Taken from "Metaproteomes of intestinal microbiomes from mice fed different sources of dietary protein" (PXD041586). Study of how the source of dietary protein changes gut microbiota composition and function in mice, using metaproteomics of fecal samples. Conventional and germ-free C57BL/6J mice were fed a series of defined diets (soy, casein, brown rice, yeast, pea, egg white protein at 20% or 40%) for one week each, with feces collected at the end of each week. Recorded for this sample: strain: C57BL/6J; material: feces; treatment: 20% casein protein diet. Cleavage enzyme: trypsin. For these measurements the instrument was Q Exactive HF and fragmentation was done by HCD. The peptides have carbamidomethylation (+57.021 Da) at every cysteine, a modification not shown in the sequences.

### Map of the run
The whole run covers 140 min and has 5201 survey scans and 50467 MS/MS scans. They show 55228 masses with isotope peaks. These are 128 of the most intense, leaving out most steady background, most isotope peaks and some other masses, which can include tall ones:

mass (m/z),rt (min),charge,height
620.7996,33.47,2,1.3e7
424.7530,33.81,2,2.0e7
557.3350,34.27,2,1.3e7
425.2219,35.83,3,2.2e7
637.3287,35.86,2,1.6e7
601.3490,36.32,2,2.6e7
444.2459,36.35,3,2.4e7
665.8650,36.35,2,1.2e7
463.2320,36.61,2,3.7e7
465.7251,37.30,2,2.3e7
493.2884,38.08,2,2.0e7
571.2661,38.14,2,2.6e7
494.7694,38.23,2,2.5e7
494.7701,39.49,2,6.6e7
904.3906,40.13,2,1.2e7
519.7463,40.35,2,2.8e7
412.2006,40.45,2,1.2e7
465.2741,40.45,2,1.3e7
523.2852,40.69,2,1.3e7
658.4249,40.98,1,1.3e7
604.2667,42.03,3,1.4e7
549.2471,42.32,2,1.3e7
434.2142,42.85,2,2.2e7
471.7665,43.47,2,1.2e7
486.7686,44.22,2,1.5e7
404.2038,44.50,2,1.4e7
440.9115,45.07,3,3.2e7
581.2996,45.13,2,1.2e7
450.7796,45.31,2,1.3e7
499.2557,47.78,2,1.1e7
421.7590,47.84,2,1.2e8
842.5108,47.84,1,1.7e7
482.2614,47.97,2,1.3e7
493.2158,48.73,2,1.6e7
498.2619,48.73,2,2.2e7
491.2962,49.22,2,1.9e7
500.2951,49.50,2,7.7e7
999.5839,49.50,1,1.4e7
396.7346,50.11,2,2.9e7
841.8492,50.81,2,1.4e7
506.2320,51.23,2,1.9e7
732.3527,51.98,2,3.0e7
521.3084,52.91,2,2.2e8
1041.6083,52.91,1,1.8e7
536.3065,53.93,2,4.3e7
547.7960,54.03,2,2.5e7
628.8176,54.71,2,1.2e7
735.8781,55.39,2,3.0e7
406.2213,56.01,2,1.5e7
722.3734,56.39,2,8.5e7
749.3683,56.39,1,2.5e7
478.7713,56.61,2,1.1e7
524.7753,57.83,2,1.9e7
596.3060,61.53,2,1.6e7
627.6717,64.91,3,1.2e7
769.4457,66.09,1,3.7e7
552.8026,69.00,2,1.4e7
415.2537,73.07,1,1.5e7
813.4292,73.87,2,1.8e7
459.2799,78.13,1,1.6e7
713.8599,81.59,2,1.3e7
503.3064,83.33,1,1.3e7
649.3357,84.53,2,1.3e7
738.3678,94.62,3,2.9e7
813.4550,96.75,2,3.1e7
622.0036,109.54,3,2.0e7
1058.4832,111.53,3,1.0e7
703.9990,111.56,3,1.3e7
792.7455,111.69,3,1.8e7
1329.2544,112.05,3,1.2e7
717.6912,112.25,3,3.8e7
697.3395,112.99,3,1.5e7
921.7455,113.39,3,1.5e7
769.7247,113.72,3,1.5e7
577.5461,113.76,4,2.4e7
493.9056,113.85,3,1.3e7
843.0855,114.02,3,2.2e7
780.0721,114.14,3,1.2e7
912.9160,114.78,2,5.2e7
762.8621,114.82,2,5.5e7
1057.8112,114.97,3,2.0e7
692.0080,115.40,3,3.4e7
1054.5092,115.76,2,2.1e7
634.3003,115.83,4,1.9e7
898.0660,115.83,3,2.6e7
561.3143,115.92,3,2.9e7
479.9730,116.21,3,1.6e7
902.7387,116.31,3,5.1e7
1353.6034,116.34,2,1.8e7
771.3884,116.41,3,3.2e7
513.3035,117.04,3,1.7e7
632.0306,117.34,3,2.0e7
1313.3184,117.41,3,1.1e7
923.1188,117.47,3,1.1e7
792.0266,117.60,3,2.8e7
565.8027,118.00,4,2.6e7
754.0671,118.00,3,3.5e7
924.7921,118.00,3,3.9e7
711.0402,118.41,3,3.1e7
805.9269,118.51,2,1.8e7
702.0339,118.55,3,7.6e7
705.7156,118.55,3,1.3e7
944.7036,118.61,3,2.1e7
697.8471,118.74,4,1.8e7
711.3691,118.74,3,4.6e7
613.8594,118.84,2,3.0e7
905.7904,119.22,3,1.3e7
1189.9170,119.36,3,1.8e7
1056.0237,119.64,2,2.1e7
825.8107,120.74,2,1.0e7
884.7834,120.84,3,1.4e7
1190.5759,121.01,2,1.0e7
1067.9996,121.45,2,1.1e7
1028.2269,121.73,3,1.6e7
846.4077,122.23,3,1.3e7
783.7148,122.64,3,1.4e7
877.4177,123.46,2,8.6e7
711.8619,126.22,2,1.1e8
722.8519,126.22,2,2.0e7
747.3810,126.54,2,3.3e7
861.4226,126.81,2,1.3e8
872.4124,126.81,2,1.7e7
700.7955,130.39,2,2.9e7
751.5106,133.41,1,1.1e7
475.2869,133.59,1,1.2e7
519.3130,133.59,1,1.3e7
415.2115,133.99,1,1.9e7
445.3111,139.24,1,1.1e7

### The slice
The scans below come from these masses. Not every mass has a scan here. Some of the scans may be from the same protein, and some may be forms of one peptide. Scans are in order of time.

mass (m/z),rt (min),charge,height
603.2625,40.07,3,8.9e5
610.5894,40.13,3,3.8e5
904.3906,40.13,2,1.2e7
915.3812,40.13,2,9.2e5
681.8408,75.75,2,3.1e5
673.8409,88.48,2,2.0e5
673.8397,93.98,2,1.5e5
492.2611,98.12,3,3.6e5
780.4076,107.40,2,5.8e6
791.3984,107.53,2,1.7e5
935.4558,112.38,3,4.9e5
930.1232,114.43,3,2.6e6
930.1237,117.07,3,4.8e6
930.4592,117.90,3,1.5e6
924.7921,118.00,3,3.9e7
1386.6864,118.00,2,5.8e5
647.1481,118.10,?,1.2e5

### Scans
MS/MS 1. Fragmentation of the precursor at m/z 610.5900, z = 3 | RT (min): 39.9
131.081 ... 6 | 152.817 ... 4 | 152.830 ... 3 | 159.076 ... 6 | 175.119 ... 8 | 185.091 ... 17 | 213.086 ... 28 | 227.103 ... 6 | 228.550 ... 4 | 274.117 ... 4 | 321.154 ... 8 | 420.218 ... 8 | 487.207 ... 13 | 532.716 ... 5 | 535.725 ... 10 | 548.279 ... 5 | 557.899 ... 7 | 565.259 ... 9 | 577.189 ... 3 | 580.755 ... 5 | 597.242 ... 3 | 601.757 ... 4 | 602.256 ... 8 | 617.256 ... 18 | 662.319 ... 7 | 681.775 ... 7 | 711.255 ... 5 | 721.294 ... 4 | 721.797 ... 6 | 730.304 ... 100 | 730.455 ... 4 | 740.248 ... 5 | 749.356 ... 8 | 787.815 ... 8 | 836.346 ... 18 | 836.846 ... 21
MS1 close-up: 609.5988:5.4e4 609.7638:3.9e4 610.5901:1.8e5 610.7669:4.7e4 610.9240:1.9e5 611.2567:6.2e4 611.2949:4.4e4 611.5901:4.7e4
Interpreted peaks: {"175.119": "y1 +R", "420.218": "y4 +SGT", "548.279": "y5 +Q", "662.319": "y6 +N", "749.356": "y7 +S", "487.207": "y9 2+ +SD[Cation:Na]", "535.725": "y10 2+ +P", "617.256": "y11 2+ +Y", "681.775": "y12 2+ +E", "730.304": "y13 2+ +P", "787.815": "y14 2+ +D", "836.346": "y15 2+ +P", "557.899": "y15 3+", "159.076": "b2 +GT", "597.242": "b6", "721.294": "y13-H2O 2+", "721.797": "y13-NH3 2+", "131.081": "a2", "185.091": "int(PS)", "213.086": "int(PD)", "227.103": "int(PE)", "711.255": "int(PEYPSD[Cation:Na])", "836.846": "y15 2+ isotope"}
Call: GTPDPEYPSDSNQSGTR + a sodium ion in place of a proton (+21.982 Da) (site open) [0.90]
Protein: Alkaline phosphatase (Alpi, F8VPQ6, Mus musculus)

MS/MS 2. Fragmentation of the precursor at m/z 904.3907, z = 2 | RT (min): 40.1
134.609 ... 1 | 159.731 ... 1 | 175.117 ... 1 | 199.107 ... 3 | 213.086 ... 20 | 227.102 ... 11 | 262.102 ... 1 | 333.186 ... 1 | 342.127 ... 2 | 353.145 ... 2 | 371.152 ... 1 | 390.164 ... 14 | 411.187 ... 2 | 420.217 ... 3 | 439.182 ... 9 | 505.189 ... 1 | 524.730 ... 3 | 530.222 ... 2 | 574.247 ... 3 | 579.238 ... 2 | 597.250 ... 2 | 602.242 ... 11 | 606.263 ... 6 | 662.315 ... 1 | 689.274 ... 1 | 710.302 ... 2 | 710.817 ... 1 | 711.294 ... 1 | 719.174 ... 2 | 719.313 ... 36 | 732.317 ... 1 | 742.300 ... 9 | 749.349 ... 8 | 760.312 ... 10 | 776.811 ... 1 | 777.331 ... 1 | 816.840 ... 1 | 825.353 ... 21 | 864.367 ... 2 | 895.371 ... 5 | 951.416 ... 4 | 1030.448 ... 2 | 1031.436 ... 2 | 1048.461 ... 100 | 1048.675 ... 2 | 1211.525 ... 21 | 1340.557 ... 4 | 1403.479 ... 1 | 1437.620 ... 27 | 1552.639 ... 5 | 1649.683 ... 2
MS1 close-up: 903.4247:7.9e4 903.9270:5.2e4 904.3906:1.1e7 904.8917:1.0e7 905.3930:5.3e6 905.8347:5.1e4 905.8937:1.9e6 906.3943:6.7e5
Against scan 1, this peptide measures about 21.98 Da lighter. Recurring here: scan 1's b6, y1, y4, y6 and y7. Shifted by that mass, divided by the ion's charge: scan 1's y10 2+ to 524.730, y11 2+ to 606.263, y13 2+ to 719.313, y14 2+ to 776.811, y15 2+ to 825.353.
Interpreted peaks: {"175.117": "y1 +R", "333.186": "y3 +GT", "420.217": "y4 +S", "662.315": "y6 +NQ", "749.349": "y7 +S", "864.367": "y8 +D", "951.416": "y9 +S", "1048.461": "y10 +P", "524.730": "y10 2+", "1211.525": "y11 +Y", "606.263": "y11 2+", "1340.557": "y12 +E", "1437.620": "y13 +P", "719.313": "y13 2+", "1552.639": "y14 +D", "776.811": "y14 2+", "1649.683": "y15 +P", "825.353": "y15 2+", "371.152": "b4", "597.250": "b6 +PE", "760.312": "b7 +Y", "732.317": "y7-NH3", "1030.448": "y10-H2O", "1031.436": "y10-NH3", "710.302": "y13-H2O 2+", "816.840": "y15-NH3 2+", "353.145": "b4-H2O", "579.238": "b6-H2O", "742.300": "b7-H2O", "895.371": "parent-H2O 2+", "199.107": "int(TP)", "213.086": "int(PD)", "227.102": "int(PE)", "342.127": "int(DPE)", "390.164": "int(PEY)", "411.187": "int(TPDP)", "439.182": "int(PDPE)", "505.189": "int(DPEY)", "574.247": "int(PEYPS)", "602.242": "int(PDPEY)", "689.274": "int(PEYPSD)"}
Call: GTPDPEYPSDSNQSGTR [0.99]
Protein: Alkaline phosphatase (Alpi, F8VPQ6, Mus musculus)

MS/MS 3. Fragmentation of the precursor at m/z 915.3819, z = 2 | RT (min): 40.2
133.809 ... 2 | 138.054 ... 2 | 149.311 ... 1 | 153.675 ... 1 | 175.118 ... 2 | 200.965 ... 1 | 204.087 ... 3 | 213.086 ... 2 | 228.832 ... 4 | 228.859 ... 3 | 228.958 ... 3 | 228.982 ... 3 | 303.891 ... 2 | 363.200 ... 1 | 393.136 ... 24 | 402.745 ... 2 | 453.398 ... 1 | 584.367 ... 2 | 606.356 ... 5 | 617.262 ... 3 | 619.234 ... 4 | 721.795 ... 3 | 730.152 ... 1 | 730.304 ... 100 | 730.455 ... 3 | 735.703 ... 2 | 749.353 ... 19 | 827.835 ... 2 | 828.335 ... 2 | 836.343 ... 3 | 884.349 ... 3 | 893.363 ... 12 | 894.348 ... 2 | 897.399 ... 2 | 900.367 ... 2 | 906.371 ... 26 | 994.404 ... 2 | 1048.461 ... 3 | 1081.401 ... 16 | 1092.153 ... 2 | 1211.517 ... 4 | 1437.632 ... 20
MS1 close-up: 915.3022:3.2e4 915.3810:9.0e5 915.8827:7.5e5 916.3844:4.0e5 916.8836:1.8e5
Interpreted peaks: {"175.118": "y1 +R", "749.353": "y7", "1048.461": "y10 +PSD", "1211.517": "y11 +Y", "1437.632": "y13 +PE", "836.343": "y15 2+ +PD[Cation:Na]", "393.136": "b4", "619.234": "b6 +PE", "1081.401": "b10", "827.835": "y15-NH3 2+", "906.371": "parent-H2O 2+", "828.335": "y15-NH3 2+ isotope"}
Call: GTPDPEYPSDSNQSGTR with a sodium ion in place of a proton (+21.982 Da); the site is not settled [0.40]
Protein: Alkaline phosphatase (Alpi, F8VPQ6, Mus musculus), if the peptide is right

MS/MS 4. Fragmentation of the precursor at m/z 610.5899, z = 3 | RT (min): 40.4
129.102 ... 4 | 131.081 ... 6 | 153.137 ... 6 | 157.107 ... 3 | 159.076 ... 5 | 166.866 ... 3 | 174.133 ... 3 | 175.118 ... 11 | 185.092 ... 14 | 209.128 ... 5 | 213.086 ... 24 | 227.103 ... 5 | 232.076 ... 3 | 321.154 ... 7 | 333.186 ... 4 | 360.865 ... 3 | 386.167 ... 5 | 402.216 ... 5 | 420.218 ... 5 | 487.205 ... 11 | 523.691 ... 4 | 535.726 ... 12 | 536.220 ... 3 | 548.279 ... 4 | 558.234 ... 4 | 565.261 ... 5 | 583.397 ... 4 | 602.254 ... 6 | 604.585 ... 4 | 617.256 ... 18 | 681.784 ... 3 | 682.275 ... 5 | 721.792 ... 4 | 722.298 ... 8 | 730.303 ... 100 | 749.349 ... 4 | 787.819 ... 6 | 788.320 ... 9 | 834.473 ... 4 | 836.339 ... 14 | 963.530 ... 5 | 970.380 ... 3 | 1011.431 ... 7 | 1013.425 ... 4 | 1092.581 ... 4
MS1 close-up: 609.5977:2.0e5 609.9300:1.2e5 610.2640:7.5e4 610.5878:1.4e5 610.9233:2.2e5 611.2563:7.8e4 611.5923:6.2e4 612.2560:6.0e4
The same precursor as scan 1 and at about the same time. Shared peaks include scan 1's y7, y9 2+, y10 2+, y11 2+, y12 2+, y13 2+, y14 2+ and y15 2+.
Interpreted peaks: {"175.118": "y1 +R", "333.186": "y3 +GT", "420.218": "y4 +S", "548.279": "y5 +Q", "749.349": "y7 +SN", "487.205": "y9 2+ +SD[Cation:Na]", "535.726": "y10 2+ +P", "617.256": "y11 2+ +Y", "681.784": "y12 2+ +E", "730.303": "y13 2+ +P", "787.819": "y14 2+ +D", "836.339": "y15 2+ +P", "159.076": "b2 +GT", "157.107": "y1-H2O", "721.792": "y13-NH3 2+", "131.081": "a2", "604.585": "parent-H2O 3+", "185.092": "int(PS)", "213.086": "int(PD)", "227.103": "int(PE)", "788.320": "y14 2+ isotope"}
Call: GTPDPEYPSDSNQSGTR with a sodium ion in place of a proton (+21.982 Da); the site is not settled [0.90]
Protein: Alkaline phosphatase (Alpi, F8VPQ6, Mus musculus)

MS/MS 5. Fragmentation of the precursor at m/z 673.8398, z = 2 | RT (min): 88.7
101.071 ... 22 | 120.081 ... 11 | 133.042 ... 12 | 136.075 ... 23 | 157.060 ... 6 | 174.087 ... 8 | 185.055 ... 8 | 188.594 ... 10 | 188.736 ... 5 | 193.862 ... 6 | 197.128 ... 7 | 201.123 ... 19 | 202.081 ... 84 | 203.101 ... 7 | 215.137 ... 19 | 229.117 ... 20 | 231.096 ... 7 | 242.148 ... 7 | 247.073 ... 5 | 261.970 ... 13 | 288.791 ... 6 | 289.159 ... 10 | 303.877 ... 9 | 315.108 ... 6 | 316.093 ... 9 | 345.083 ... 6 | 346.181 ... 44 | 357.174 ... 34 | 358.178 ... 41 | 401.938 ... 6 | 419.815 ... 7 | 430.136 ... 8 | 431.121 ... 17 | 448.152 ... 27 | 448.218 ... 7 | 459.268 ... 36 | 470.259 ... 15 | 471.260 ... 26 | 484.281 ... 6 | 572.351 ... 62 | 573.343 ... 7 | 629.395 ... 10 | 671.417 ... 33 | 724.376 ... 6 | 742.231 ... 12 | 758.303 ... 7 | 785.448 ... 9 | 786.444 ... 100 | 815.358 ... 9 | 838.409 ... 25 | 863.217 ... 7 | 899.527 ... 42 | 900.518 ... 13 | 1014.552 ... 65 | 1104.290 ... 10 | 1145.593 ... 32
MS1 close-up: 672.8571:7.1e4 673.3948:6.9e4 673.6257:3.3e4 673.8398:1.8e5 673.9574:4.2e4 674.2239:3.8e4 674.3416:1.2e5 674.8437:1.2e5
Interpreted peaks: {"289.159": "y3 +GGR", "346.181": "y4 +G", "459.268": "y5 +L", "572.351": "y6 +I", "671.417": "y7 +V", "786.444": "y8 +D", "899.527": "y9 +I", "1014.552": "y10 +D", "1145.593": "y11 +M", "202.081": "b2 +SN", "448.152": "b4 +MD", "185.055": "b2-NH3", "315.108": "b3-H2O", "316.093": "b3-NH3", "430.136": "b4-H2O", "431.121": "b4-NH3", "758.303": "b7-NH3", "174.087": "a2", "201.123": "int(DI-CO)", "229.117": "int(DI)", "247.073": "int(MD)"}
Call: SNMDIDVILGGGR [0.99]
Protein: Alkaline phosphatase (Alpi, F8VPQ6, Mus musculus)

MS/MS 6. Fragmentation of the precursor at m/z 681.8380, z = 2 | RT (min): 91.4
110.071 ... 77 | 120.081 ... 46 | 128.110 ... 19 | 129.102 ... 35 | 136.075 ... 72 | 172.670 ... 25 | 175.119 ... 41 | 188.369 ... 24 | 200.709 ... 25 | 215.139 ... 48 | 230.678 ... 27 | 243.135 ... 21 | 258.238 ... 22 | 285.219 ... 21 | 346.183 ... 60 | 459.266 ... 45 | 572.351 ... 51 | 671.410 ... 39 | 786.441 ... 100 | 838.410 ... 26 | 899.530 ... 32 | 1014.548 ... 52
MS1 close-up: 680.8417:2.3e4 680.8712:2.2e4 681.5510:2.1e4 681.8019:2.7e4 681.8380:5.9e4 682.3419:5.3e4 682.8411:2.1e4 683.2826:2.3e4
Against scan 5, the neutral mass is about 16.00 Da heavier. Recurring here: that scan's y4, y5, y6, y7, y8, y9 and y10.
Interpreted peaks: {"175.119": "y1 +R", "346.183": "y4 +GGG", "459.266": "y5 +L", "572.351": "y6 +I", "671.410": "y7 +V", "786.441": "y8 +D", "899.530": "y9 +I", "1014.548": "y10 +D"}
Call: SNM[Oxidation]DIDVILGGGR [0.99]
Protein: Alkaline phosphatase (Alpi, F8VPQ6, Mus musculus)

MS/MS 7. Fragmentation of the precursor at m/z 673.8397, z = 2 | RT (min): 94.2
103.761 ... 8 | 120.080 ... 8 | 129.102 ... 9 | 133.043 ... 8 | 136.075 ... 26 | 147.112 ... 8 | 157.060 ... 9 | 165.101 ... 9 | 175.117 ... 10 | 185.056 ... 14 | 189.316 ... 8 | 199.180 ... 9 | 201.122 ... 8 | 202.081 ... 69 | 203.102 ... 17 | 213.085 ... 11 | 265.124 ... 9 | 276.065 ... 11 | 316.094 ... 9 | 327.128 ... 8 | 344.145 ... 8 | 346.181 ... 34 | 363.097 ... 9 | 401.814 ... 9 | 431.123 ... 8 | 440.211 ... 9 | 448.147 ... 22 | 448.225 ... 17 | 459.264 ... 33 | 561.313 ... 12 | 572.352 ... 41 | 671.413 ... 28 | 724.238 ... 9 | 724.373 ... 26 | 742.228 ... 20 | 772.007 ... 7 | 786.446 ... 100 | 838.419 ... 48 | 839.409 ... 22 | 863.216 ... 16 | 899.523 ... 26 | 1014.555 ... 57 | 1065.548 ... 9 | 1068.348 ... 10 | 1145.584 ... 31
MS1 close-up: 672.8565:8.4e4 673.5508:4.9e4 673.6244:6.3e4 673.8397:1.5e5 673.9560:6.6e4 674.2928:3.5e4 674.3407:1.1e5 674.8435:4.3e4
Same precursor as scan 5, but 6 min later. The peaks in common include scan 5's y4, y5, y6, y7, y8, y9, y10 and y11.
Interpreted peaks: {"175.117": "y1 +R", "346.181": "y4 +GGG", "459.264": "y5 +L", "572.352": "y6 +I", "671.413": "y7 +V", "786.446": "y8 +D", "899.523": "y9 +I", "1014.555": "y10 +D", "1145.584": "y11 +M", "202.081": "b2 +SN", "448.147": "b4 +MD", "185.056": "b2-NH3", "316.094": "b3-NH3", "431.123": "b4-NH3", "344.145": "int(DID)"}
Call: SNMDIDVILGGGR [0.99]
Protein: Alkaline phosphatase (Alpi, F8VPQ6, Mus musculus)

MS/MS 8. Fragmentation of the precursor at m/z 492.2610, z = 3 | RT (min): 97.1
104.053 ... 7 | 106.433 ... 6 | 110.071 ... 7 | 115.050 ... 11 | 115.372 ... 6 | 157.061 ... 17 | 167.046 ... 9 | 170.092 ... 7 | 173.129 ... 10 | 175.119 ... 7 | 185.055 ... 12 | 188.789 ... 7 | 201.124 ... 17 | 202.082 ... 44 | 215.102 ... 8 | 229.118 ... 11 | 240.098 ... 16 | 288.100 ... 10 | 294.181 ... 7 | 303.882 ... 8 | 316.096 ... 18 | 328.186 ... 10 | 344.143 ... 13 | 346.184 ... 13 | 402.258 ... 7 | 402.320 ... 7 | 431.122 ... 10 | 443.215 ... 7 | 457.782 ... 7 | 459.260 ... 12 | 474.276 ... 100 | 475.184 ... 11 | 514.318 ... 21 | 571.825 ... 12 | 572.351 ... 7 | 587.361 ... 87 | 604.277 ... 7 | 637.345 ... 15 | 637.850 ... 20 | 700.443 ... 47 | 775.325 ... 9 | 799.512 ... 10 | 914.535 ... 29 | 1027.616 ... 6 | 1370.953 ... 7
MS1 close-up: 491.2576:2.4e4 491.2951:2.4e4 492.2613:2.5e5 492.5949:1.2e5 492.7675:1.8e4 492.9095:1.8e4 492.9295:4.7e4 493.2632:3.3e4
Compared with scan 5, the neutral mass is about 128.10 Da heavier. The peaks in common include scan 5's b2. Shifted by that mass: scan 5's y4 to 474.276 (y5 here), y5 to 587.361 (y6 here), y6 to 700.443 (y7 here), y7 to 799.512 (y8 here), y8 to 914.535 (y9 here).
Interpreted peaks: {"474.276": "y5", "587.361": "y6 +L", "294.181": "y6 2+", "700.443": "y7 +I", "799.512": "y8 +V", "914.535": "y9 +D", "1027.616": "y10 +I", "514.318": "y10 2+", "571.825": "y11 2+ +D", "637.345": "y12 2+ +M", "202.082": "b2 +SN", "775.325": "b7", "185.055": "b2-NH3", "316.096": "b3-NH3", "431.122": "b4-NH3", "115.050": "int(GG)", "201.124": "int(DI-CO)", "215.102": "int(DV)", "229.118": "int(DI)", "328.186": "int(IDV)", "344.143": "int(DID)", "443.215": "int(DIDV)", "475.184": "int(MDID)", "104.053": "Imm-M", "637.850": "y12 2+ isotope"}
Call: SNMDIDVILGGGRK [0.99]
Protein: Alkaline phosphatase (Alpi, F8VPQ6, Mus musculus)

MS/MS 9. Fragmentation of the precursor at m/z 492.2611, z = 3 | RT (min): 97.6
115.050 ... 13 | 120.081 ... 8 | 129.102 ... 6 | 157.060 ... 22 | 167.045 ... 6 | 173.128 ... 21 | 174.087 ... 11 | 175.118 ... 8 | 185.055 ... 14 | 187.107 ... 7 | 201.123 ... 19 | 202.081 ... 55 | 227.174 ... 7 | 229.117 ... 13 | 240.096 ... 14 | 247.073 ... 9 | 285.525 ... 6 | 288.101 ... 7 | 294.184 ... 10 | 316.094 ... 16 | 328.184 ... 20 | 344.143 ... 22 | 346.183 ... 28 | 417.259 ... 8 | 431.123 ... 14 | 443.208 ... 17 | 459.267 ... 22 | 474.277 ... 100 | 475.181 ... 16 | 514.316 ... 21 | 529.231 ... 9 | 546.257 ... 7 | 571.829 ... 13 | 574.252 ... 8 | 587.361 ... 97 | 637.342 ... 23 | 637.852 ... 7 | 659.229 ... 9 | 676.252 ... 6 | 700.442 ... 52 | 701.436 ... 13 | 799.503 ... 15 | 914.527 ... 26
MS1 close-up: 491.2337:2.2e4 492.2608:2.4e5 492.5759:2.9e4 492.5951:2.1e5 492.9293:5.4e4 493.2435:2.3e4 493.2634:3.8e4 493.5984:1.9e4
The same precursor as scan 8 and at about the same time. Shared peaks include scan 8's y6, y6 2+, y7, y8, y9, y10 2+, y11 2+ and y12 2+.
Interpreted peaks: {"417.259": "y4", "474.277": "y5 +G", "587.361": "y6 +L", "294.184": "y6 2+", "700.442": "y7 +I", "799.503": "y8 +V", "914.527": "y9 +D", "514.316": "y10 2+ +I", "571.829": "y11 2+ +D", "637.342": "y12 2+ +M", "202.081": "b2 +SN", "676.252": "b6", "129.102": "y1-H2O", "185.055": "b2-NH3", "316.094": "b3-NH3", "431.123": "b4-NH3", "659.229": "b6-NH3", "174.087": "a2", "115.050": "int(GG)", "201.123": "int(DI-CO)", "227.174": "int(IL)", "229.117": "int(DI)", "247.073": "int(MD)", "328.184": "int(IDV)", "344.143": "int(DID)", "443.208": "int(DIDV)", "475.181": "int(MDID)"}
Call: SNMDIDVILGGGRK [0.99]
Protein: Alkaline phosphatase (Alpi, F8VPQ6, Mus musculus)

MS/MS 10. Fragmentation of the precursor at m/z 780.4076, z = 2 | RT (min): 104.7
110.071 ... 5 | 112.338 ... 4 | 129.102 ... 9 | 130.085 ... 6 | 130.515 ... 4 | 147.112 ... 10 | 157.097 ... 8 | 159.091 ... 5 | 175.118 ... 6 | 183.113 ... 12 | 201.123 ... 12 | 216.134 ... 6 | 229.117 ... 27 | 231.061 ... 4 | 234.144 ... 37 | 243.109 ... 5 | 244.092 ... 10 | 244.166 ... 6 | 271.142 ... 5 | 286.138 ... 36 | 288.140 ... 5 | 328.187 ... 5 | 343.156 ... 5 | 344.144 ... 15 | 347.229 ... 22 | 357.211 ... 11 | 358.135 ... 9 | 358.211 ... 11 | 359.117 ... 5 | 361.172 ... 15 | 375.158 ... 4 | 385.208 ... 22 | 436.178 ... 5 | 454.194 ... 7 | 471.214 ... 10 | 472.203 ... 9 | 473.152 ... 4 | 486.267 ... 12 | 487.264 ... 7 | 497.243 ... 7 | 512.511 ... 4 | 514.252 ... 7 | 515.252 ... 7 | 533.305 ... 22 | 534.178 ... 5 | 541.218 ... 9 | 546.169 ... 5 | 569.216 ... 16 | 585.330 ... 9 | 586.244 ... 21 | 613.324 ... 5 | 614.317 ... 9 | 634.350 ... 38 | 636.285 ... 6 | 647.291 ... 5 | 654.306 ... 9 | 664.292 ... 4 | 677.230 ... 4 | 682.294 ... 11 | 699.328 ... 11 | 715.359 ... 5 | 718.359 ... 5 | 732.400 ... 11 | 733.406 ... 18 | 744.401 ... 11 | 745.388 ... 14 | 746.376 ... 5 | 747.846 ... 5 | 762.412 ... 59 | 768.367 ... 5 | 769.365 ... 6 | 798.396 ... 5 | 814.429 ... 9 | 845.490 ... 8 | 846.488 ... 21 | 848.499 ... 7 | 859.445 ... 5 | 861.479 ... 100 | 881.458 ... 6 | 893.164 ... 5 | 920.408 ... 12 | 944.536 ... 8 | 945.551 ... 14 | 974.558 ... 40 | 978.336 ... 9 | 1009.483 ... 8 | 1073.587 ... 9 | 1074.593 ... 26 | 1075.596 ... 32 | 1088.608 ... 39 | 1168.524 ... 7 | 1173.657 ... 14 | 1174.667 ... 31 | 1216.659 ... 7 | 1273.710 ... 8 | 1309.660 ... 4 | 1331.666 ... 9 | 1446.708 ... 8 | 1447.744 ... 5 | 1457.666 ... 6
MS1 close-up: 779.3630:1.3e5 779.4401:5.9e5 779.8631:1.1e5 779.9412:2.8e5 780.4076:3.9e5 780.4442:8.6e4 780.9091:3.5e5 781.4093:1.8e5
Interpreted peaks: {"147.112": "y1 +K", "234.144": "y2 +S", "347.229": "y3 +L", "533.305": "y4 +W", "634.350": "y5 +T", "762.412": "y6 +Q", "861.479": "y7 +V", "974.558": "y8 +L", "1088.608": "y9 +N", "1216.659": "y10 +Q", "1446.708": "y12 +DD", "229.117": "b2 +LD", "344.144": "b3 +D", "472.203": "b4 +Q", "586.244": "b5 +N", "699.328": "b6 +L", "798.396": "b7 +V", "129.102": "y1-H2O", "130.085": "y1-NH3", "216.134": "y2-H2O", "744.401": "y6-H2O", "745.388": "y6-NH3", "454.194": "b4-H2O", "569.216": "b5-NH3", "1009.483": "b9-H2O", "201.123": "a2", "231.061": "int(DD)", "243.109": "int(QN)", "244.092": "int(DQ)", "358.135": "int(DQN)", "359.117": "int(DDQ)", "471.214": "int(DQNL)", "159.091": "Imm-W"}
Call: LDDQNLVQTWLSK [0.99]
Protein: Alkaline phosphatase (Alpi, F8VPQ6, Mus musculus)
Another precursor seems to contribute: VGEVVEVIFVGANPK [z=2] - b2 157.097, y2 244.166, b3 286.138, b4 385.208, y5 486.267, y6 585.330, y7 732.400, y8 845.490, y10 1073.587

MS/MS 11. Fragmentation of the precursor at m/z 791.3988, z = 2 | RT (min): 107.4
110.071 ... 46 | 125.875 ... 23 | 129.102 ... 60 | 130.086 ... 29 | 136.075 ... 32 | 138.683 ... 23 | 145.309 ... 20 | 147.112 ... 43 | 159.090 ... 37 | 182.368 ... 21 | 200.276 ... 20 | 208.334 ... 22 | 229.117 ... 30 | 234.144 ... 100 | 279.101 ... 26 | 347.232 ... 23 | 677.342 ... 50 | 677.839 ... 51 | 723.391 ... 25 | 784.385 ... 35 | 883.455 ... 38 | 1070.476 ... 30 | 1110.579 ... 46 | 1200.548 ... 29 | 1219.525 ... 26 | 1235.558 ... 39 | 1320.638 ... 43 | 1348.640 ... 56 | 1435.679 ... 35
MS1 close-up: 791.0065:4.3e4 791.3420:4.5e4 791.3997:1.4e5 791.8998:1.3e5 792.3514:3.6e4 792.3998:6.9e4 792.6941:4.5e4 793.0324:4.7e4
Interpreted peaks: none made
Call: unknown

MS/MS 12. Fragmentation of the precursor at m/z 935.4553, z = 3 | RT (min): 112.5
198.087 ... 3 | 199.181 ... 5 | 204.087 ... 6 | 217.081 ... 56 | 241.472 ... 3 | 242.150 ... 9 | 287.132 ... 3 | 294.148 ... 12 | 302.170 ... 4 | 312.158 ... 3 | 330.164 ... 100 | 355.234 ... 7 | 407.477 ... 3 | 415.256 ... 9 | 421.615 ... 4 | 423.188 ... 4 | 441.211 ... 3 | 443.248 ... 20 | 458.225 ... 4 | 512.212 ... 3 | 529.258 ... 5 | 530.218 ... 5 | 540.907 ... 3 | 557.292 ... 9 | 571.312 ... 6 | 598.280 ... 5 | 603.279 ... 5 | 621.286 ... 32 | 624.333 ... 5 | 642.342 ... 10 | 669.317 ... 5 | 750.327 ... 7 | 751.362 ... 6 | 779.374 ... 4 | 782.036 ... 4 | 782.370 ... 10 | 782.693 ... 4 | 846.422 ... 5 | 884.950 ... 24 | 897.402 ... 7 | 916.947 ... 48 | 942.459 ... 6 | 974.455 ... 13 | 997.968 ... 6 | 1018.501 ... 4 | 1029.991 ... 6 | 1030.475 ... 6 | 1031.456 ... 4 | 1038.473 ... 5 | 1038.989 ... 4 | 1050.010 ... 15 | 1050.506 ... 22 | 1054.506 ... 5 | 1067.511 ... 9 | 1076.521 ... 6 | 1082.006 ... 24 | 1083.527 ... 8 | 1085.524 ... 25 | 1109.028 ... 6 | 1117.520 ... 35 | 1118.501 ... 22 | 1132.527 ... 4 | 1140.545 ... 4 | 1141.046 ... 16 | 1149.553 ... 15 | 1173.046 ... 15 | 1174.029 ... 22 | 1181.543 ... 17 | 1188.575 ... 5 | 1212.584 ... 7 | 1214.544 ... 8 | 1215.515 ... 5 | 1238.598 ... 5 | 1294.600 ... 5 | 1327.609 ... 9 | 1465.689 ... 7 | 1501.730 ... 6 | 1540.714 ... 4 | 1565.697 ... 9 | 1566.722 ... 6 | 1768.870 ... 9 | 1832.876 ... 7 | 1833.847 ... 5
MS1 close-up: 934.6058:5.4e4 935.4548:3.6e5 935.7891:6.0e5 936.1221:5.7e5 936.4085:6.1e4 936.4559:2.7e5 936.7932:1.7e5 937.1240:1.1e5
Interpreted peaks: {"294.148": "y2 +M[Oxidation]K", "423.188": "y3 +E", "621.286": "y5 +PT", "750.327": "y6 +E", "897.402": "y7 +F", "1067.511": "y9 +GL", "1214.544": "y10 +M[Oxidation]", "1327.609": "y11 +L", "1565.697": "y13 +TH", "1832.876": "y16 +PAV", "916.947": "y16 2+", "974.455": "y17 2+ +D", "1038.473": "y18 2+ +Q", "1082.006": "y19 2+ +S", "1117.520": "y20 2+ +A", "1181.543": "y21 2+ +Q", "217.081": "b2 +SE", "330.164": "b3 +L", "443.248": "b4 +I", "571.312": "b5 +Q", "642.342": "b6 +A", "1140.545": "b11", "1141.046": "b21 2+", "557.292": "y5-CH4SO", "603.279": "y5-H2O", "1501.730": "y13-CH4SO", "884.950": "y16-CH4SO 2+", "942.459": "y17-CH4SO 2+", "1029.991": "y18-NH3 2+", "1050.010": "y19-CH4SO 2+", "1085.524": "y20-CH4SO 2+", "1109.028": "y20-NH3 2+", "1149.553": "y21-CH4SO 2+", "1173.046": "y21-NH3 2+", "312.158": "b3-H2O", "624.333": "b6-H2O", "1083.527": "b20-H2O 2+", "1132.527": "b21-NH3 2+", "302.170": "a3", "415.256": "a4", "242.150": "int(IQ)", "287.132": "int(QAS)", "355.234": "int(LIQ)", "1050.506": "y19-CH4SO 2+ isotope"}
Call: SELIQASQDPAVTHLM[Oxidation]GLFEPTEM[Oxidation]K [0.99]
Protein: Alkaline phosphatase (Alpi, F8VPQ6, Mus musculus)

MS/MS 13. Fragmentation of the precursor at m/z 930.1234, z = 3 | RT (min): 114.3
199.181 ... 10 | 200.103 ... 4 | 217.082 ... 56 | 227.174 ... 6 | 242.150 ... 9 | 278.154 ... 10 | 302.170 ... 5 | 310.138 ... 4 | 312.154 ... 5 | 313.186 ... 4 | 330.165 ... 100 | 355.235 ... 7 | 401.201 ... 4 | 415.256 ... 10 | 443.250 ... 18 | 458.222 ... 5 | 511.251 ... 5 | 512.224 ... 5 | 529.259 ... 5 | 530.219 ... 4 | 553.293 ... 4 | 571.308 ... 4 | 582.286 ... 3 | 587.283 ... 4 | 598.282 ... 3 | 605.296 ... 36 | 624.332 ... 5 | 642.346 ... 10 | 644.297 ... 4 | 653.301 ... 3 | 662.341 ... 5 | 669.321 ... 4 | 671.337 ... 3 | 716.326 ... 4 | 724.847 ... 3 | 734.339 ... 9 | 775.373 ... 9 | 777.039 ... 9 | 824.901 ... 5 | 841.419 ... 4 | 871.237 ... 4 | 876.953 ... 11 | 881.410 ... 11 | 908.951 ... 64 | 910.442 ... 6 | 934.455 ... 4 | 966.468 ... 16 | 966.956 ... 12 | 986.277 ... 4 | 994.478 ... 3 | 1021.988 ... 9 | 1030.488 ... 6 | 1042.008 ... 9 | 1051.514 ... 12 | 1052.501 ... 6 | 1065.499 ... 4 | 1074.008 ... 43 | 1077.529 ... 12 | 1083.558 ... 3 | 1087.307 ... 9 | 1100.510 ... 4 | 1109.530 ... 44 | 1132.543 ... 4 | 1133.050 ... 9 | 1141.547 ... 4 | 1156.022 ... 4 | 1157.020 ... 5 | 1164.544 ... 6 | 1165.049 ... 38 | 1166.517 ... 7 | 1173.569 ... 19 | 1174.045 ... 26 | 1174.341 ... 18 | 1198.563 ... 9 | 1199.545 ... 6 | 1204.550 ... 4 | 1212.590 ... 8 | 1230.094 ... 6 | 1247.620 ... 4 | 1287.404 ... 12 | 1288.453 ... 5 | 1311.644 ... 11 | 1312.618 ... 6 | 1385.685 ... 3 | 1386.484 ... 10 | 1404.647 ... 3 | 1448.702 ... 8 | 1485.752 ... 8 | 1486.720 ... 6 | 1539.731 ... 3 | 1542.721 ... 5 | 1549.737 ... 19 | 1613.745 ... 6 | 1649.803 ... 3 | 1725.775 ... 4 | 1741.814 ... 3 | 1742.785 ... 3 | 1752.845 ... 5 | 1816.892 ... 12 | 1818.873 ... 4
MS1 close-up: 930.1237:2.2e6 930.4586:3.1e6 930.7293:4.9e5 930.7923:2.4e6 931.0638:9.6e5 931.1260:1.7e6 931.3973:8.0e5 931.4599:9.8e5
Against scan 12, this peptide measures about 16.00 Da lighter. Shared peaks include scan 12's b2, b3, b4, b5 and b6. Moved by the same mass: scan 12's y2 to 278.154, y5 to 605.296, y6 to 734.339, y7 to 881.410, y9 to 1051.514.
Interpreted peaks: {"278.154": "y2 +MK", "605.296": "y5 +PTE", "734.339": "y6 +E", "881.410": "y7 +F", "1051.514": "y9 +GL", "1311.644": "y11 +LM[Oxidation]", "1448.702": "y12 +H", "724.847": "y12 2+", "1549.737": "y13 +T", "775.373": "y13 2+", "824.901": "y14 2+ +V", "1816.892": "y16 +PA", "908.951": "y16 2+", "966.468": "y17 2+ +D", "1030.488": "y18 2+ +Q", "1074.008": "y19 2+ +S", "1109.530": "y20 2+ +A", "1173.569": "y21 2+ +Q", "1230.094": "y22 2+ +I", "217.082": "b2 +SE", "330.165": "b3 +L", "443.250": "b4 +I", "571.308": "b5 +Q", "642.346": "b6 +A", "587.283": "y5-H2O", "716.326": "y6-H2O", "876.953": "y16-CH4SO 2+", "1021.988": "y18-NH3 2+", "1042.008": "y19-CH4SO 2+", "1065.499": "y19-NH3 2+", "1077.529": "y20-CH4SO 2+", "1164.544": "y21-H2O 2+", "1165.049": "y21-NH3 2+", "312.154": "b3-H2O", "553.293": "b5-H2O", "624.332": "b6-H2O", "1052.501": "b10-NH3", "1132.543": "b21-NH3 2+", "1312.618": "b24-H2O 2+", "302.170": "a3", "415.256": "a4", "199.181": "int(LI-CO)", "200.103": "int(QA)", "227.174": "int(LI)", "242.150": "int(IQ)", "313.186": "int(IQA)", "355.235": "int(LIQ)", "1133.050": "b21-NH3 2+ isotope"}
Call: SELIQASQDPAVTHLM[Oxidation]GLFEPTEMK [0.99]
Protein: Alkaline phosphatase (Alpi, F8VPQ6, Mus musculus)

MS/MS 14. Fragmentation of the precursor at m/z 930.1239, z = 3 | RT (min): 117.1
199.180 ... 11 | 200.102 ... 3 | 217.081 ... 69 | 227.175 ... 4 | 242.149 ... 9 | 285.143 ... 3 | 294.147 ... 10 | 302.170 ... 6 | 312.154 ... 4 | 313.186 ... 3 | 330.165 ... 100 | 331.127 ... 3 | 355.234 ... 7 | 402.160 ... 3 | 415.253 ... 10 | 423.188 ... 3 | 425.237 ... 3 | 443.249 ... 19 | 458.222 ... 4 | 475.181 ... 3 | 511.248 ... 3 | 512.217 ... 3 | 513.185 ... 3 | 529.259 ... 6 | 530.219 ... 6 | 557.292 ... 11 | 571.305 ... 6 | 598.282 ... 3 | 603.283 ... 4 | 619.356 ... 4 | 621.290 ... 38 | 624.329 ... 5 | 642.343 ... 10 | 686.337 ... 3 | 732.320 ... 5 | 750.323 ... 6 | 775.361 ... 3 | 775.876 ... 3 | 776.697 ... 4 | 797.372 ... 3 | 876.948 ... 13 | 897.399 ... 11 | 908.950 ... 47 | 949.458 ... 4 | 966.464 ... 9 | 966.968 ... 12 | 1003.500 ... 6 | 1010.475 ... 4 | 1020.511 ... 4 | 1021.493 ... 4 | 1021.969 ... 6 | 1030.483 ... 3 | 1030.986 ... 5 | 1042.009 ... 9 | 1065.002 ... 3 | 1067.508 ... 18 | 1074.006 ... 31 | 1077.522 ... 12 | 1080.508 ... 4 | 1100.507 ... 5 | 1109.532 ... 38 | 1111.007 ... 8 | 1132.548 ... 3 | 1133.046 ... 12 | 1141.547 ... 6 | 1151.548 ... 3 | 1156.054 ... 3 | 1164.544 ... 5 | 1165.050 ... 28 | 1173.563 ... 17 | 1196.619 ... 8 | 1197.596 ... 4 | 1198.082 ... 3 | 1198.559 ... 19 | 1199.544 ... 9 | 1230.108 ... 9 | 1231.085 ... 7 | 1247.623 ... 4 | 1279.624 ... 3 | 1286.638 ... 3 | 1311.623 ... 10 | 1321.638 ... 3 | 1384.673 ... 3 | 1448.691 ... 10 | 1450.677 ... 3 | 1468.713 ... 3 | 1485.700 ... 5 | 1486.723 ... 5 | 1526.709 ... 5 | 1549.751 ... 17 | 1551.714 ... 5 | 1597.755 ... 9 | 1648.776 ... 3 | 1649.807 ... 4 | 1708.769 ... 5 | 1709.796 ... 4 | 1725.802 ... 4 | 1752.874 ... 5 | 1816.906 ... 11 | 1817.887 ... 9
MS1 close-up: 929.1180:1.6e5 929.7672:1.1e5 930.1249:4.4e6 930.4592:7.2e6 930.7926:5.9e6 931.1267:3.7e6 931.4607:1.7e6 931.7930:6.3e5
Same precursor as scan 13, but 3 min later. A modification may sit on another residue here, which would move the fragments between the two sites. The peaks in common include scan 13's y16, y16 2+, y17 2+, y18 2+, y19 2+, y20 2+, y21 2+ and y22 2+.
Interpreted peaks: {"294.147": "y2 +M[Oxidation]K", "423.188": "y3 +E", "621.290": "y5 +PT", "750.323": "y6 +E", "897.399": "y7 +F", "1010.475": "y8 +L", "1067.508": "y9 +G", "1198.559": "y10 +M", "1311.623": "y11 +L", "1448.691": "y12 +H", "1549.751": "y13 +T", "775.361": "y13 2+", "1648.776": "y14 +V", "1816.906": "y16 +PA", "908.950": "y16 2+", "966.464": "y17 2+ +D", "1030.483": "y18 2+ +Q", "1074.006": "y19 2+ +S", "1109.532": "y20 2+ +A", "1173.563": "y21 2+ +Q", "1230.108": "y22 2+ +I", "1286.638": "y23 2+ +L", "217.081": "b2 +SE", "330.165": "b3 +L", "443.249": "b4 +I", "571.305": "b5 +Q", "642.343": "b6 +A", "1133.046": "b21 2+", "1321.638": "b24 2+ +TEM[Oxidation]", "557.292": "y5-CH4SO", "603.283": "y5-H2O", "686.337": "y6-CH4SO", "732.320": "y6-H2O", "1003.500": "y9-CH4SO", "1247.623": "y11-CH4SO", "876.948": "y16-CH4SO 2+", "1021.493": "y18-H2O 2+", "1021.969": "y18-NH3 2+", "1042.009": "y19-CH4SO 2+", "1065.002": "y19-H2O 2+", "1077.522": "y20-CH4SO 2+", "1100.507": "y20-H2O 2+", "1164.544": "y21-H2O 2+", "1165.050": "y21-NH3 2+", "312.154": "b3-H2O", "425.237": "b4-H2O", "624.329": "b6-H2O", "302.170": "a3", "415.253": "a4", "199.180": "int(LI-CO)", "200.102": "int(QA)", "227.175": "int(LI)", "242.149": "int(IQ)", "313.186": "int(IQA)", "355.234": "int(LIQ)", "402.160": "int(ASQD)", "475.181": "int(PTEM[Oxidation])", "619.356": "int(PAVTHL)", "966.968": "y17 2+ isotope", "1030.986": "y18 2+ isotope"}
Call: SELIQASQDPAVTHLMGLFEPTEM[Oxidation]K [0.99]
Protein: Alkaline phosphatase (Alpi, F8VPQ6, Mus musculus)

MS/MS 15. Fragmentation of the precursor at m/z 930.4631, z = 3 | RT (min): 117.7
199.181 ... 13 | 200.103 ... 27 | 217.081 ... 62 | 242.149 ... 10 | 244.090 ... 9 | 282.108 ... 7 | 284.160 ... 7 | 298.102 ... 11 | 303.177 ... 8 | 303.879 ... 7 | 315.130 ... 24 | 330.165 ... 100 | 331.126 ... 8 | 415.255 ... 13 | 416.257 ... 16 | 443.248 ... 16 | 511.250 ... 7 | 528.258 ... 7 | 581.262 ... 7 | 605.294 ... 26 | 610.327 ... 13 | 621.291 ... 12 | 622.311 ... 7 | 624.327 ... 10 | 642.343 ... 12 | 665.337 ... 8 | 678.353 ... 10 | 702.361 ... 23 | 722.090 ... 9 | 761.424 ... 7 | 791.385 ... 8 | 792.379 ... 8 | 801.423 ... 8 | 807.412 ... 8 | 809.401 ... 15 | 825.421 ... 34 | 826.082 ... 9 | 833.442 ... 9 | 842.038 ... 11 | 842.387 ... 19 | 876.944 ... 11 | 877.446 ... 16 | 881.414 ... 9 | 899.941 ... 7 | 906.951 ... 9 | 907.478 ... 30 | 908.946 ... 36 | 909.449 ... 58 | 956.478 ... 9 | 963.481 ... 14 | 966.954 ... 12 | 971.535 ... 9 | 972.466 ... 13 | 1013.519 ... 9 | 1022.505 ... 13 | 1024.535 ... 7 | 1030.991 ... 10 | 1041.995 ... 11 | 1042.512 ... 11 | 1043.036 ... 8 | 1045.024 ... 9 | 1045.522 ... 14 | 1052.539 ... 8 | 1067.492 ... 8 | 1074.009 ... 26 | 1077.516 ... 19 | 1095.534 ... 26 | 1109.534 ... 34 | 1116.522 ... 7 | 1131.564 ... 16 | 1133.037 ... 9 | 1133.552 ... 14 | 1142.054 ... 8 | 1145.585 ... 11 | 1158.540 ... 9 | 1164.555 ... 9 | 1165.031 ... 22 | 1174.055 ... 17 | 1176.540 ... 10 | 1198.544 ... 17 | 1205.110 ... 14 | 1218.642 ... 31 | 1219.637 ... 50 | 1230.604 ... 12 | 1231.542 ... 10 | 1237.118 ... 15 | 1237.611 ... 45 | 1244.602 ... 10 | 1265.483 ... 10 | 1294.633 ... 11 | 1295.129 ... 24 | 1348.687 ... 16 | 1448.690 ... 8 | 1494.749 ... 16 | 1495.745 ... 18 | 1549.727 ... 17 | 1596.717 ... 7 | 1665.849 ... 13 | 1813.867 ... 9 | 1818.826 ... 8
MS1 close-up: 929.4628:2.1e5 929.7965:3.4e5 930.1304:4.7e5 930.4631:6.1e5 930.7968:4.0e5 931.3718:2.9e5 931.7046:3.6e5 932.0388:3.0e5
Interpreted peaks: {"605.294": "y5", "881.414": "y7 +FE", "1198.544": "y10 +M[Oxidation]GL", "1448.690": "y12 +HL", "1549.727": "y13 +T", "908.946": "y16 2+ +PAV", "1074.009": "y19 2+ +SQD", "1109.534": "y20 2+ +A", "217.081": "b2 +SE", "330.165": "b3 +L", "443.248": "b4 +I", "642.343": "b6 +QA", "972.466": "b9 +SQD", "899.941": "y16-H2O 2+", "1164.555": "y21-H2O 2+", "1165.031": "y21-NH3 2+", "624.327": "b6-H2O", "415.255": "a4", "331.126": "int(SQD)", "909.449": "y16 2+ isotope"}
Call: SELIQASQDPAVTHLM[Oxidation]GLFEPTEMK via the M+1 peak [0.75]; or SELIQASQDPAVTHLMGLFEPTEM[Oxidation]K via the M+1 peak [0.15]
Protein: Alkaline phosphatase (Alpi, F8VPQ6, Mus musculus)

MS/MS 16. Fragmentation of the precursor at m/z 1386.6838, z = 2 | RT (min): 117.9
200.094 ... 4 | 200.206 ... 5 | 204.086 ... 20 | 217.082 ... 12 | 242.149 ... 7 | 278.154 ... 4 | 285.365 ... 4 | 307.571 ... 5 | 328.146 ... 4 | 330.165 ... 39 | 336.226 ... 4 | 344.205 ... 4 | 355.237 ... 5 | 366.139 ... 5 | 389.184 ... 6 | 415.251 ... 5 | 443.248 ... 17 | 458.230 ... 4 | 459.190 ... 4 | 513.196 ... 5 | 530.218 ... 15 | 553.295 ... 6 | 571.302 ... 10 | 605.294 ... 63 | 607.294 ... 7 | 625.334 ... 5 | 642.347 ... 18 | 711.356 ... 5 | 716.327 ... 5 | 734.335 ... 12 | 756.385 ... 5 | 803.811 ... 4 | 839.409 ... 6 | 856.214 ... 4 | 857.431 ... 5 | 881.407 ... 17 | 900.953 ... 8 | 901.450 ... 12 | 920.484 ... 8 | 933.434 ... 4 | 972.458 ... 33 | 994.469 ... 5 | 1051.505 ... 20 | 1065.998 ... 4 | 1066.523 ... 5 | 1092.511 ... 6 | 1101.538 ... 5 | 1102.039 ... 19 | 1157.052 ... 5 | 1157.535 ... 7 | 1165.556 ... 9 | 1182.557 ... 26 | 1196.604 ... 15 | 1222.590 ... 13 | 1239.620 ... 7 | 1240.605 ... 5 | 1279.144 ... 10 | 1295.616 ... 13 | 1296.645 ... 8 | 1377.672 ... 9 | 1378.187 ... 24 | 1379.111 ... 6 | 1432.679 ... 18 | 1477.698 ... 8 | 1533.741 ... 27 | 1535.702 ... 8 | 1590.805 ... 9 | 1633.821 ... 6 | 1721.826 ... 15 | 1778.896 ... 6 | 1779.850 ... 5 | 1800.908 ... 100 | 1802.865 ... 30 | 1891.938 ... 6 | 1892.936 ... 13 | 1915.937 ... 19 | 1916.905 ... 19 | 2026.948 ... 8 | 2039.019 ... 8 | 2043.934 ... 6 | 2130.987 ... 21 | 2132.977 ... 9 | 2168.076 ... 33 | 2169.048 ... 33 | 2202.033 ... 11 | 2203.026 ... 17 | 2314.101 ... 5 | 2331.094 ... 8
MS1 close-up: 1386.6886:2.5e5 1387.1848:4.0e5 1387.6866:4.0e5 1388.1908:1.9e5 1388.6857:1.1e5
Against scan 13, the neutral mass is about 16.00 Da lighter. Shared peaks include that scan's b4, b5, b6, y2, y5, y6, y7 and y9. Moved by the same mass, divided by the ion's charge: scan 13's y12 to 1432.679, y13 to 1533.741, y16 to 1800.908, y16 2+ to 900.953, y19 2+ to 1065.998.
Interpreted peaks: {"278.154": "y2 +MK", "605.294": "y5 +PTE", "734.335": "y6 +E", "881.407": "y7 +F", "1051.505": "y9 +GL", "1182.557": "y10 +M", "1295.616": "y11 +L", "1432.679": "y12 +H", "1533.741": "y13 +T", "1800.908": "y16 +PAV", "900.953": "y16 2+", "1915.937": "y17 +D", "2130.987": "y19 +SQ", "1065.998": "y19 2+", "2202.033": "y20 +A", "1101.538": "y20 2+", "1165.556": "y21 2+ +Q", "217.082": "b2 +SE", "330.165": "b3 +L", "443.248": "b4 +I", "571.302": "b5 +Q", "642.347": "b6 +A", "857.431": "b8 +SQ", "972.458": "b9 +D", "1239.620": "b12 +PAV", "1590.805": "b15 +THL", "1721.826": "b16 +M", "1778.896": "b17 +G", "1891.938": "b18 +L", "2039.019": "b19 +F", "2168.076": "b20 +E", "389.184": "y3-H2O", "716.327": "y6-H2O", "2026.948": "y18-NH3", "1092.511": "y20-H2O 2+", "1157.052": "y21-NH3 2+", "553.295": "b5-H2O", "711.356": "b7-H2O", "1222.590": "b12-NH3", "415.251": "a4", "1377.672": "parent-H2O 2+", "1378.187": "parent-NH3 2+", "242.149": "int(IQ)", "459.190": "int(PTEM)", "901.450": "y16 2+ isotope", "1892.936": "b18 isotope", "2203.026": "y20 isotope"}
Call: SELIQASQDPAVTHLMGLFEPTEMK [0.99]
Protein: Alkaline phosphatase (Alpi, F8VPQ6, Mus musculus)

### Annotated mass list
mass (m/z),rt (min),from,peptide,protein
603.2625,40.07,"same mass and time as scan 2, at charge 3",GTPDPEYPSDSNQSGTR,Alpi
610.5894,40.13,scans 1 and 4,GTPDPEYPSDSNQSGTR with a sodium ion in place of a proton (+21.982 Da) (unlocalised),Alpi
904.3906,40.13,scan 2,GTPDPEYPSDSNQSGTR,Alpi
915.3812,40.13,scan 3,"GTPDPEYPSDSNQSGTR plus a sodium ion in place of a proton (+21.982 Da), site not determined (only a guess)","Alpi, if the peptide is right"
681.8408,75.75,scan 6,SNM[Oxidation]DIDVILGGGR,Alpi
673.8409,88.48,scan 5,SNMDIDVILGGGR,Alpi
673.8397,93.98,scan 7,SNMDIDVILGGGR,Alpi
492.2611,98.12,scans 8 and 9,SNMDIDVILGGGRK,Alpi
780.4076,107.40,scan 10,LDDQNLVQTWLSK,Alpi
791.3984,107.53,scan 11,unassigned,-
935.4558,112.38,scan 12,SELIQASQDPAVTHLM[Oxidation]GLFEPTEM[Oxidation]K,Alpi
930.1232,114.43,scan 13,SELIQASQDPAVTHLM[Oxidation]GLFEPTEMK,Alpi
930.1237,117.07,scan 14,SELIQASQDPAVTHLMGLFEPTEM[Oxidation]K,Alpi
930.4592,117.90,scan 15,SELIQASQDPAVTHLM[Oxidation]GLFEPTEMK via the M+1 peak (site uncertain),Alpi
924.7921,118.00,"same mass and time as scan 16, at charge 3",SELIQASQDPAVTHLMGLFEPTEMK,Alpi
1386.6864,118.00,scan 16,SELIQASQDPAVTHLMGLFEPTEMK,Alpi
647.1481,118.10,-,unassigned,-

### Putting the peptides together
- Scans 1, 2, 4, 5, 6, 7, 8, 9, 10, 12, 13, 14, 15 and 16: 5 peptides of Alkaline phosphatase (Alpi, F8VPQ6, Mus musculus). These scans cover residues 212-225, 231-260 and 271-295 of its 554 residues. Scan 3 may belong here too.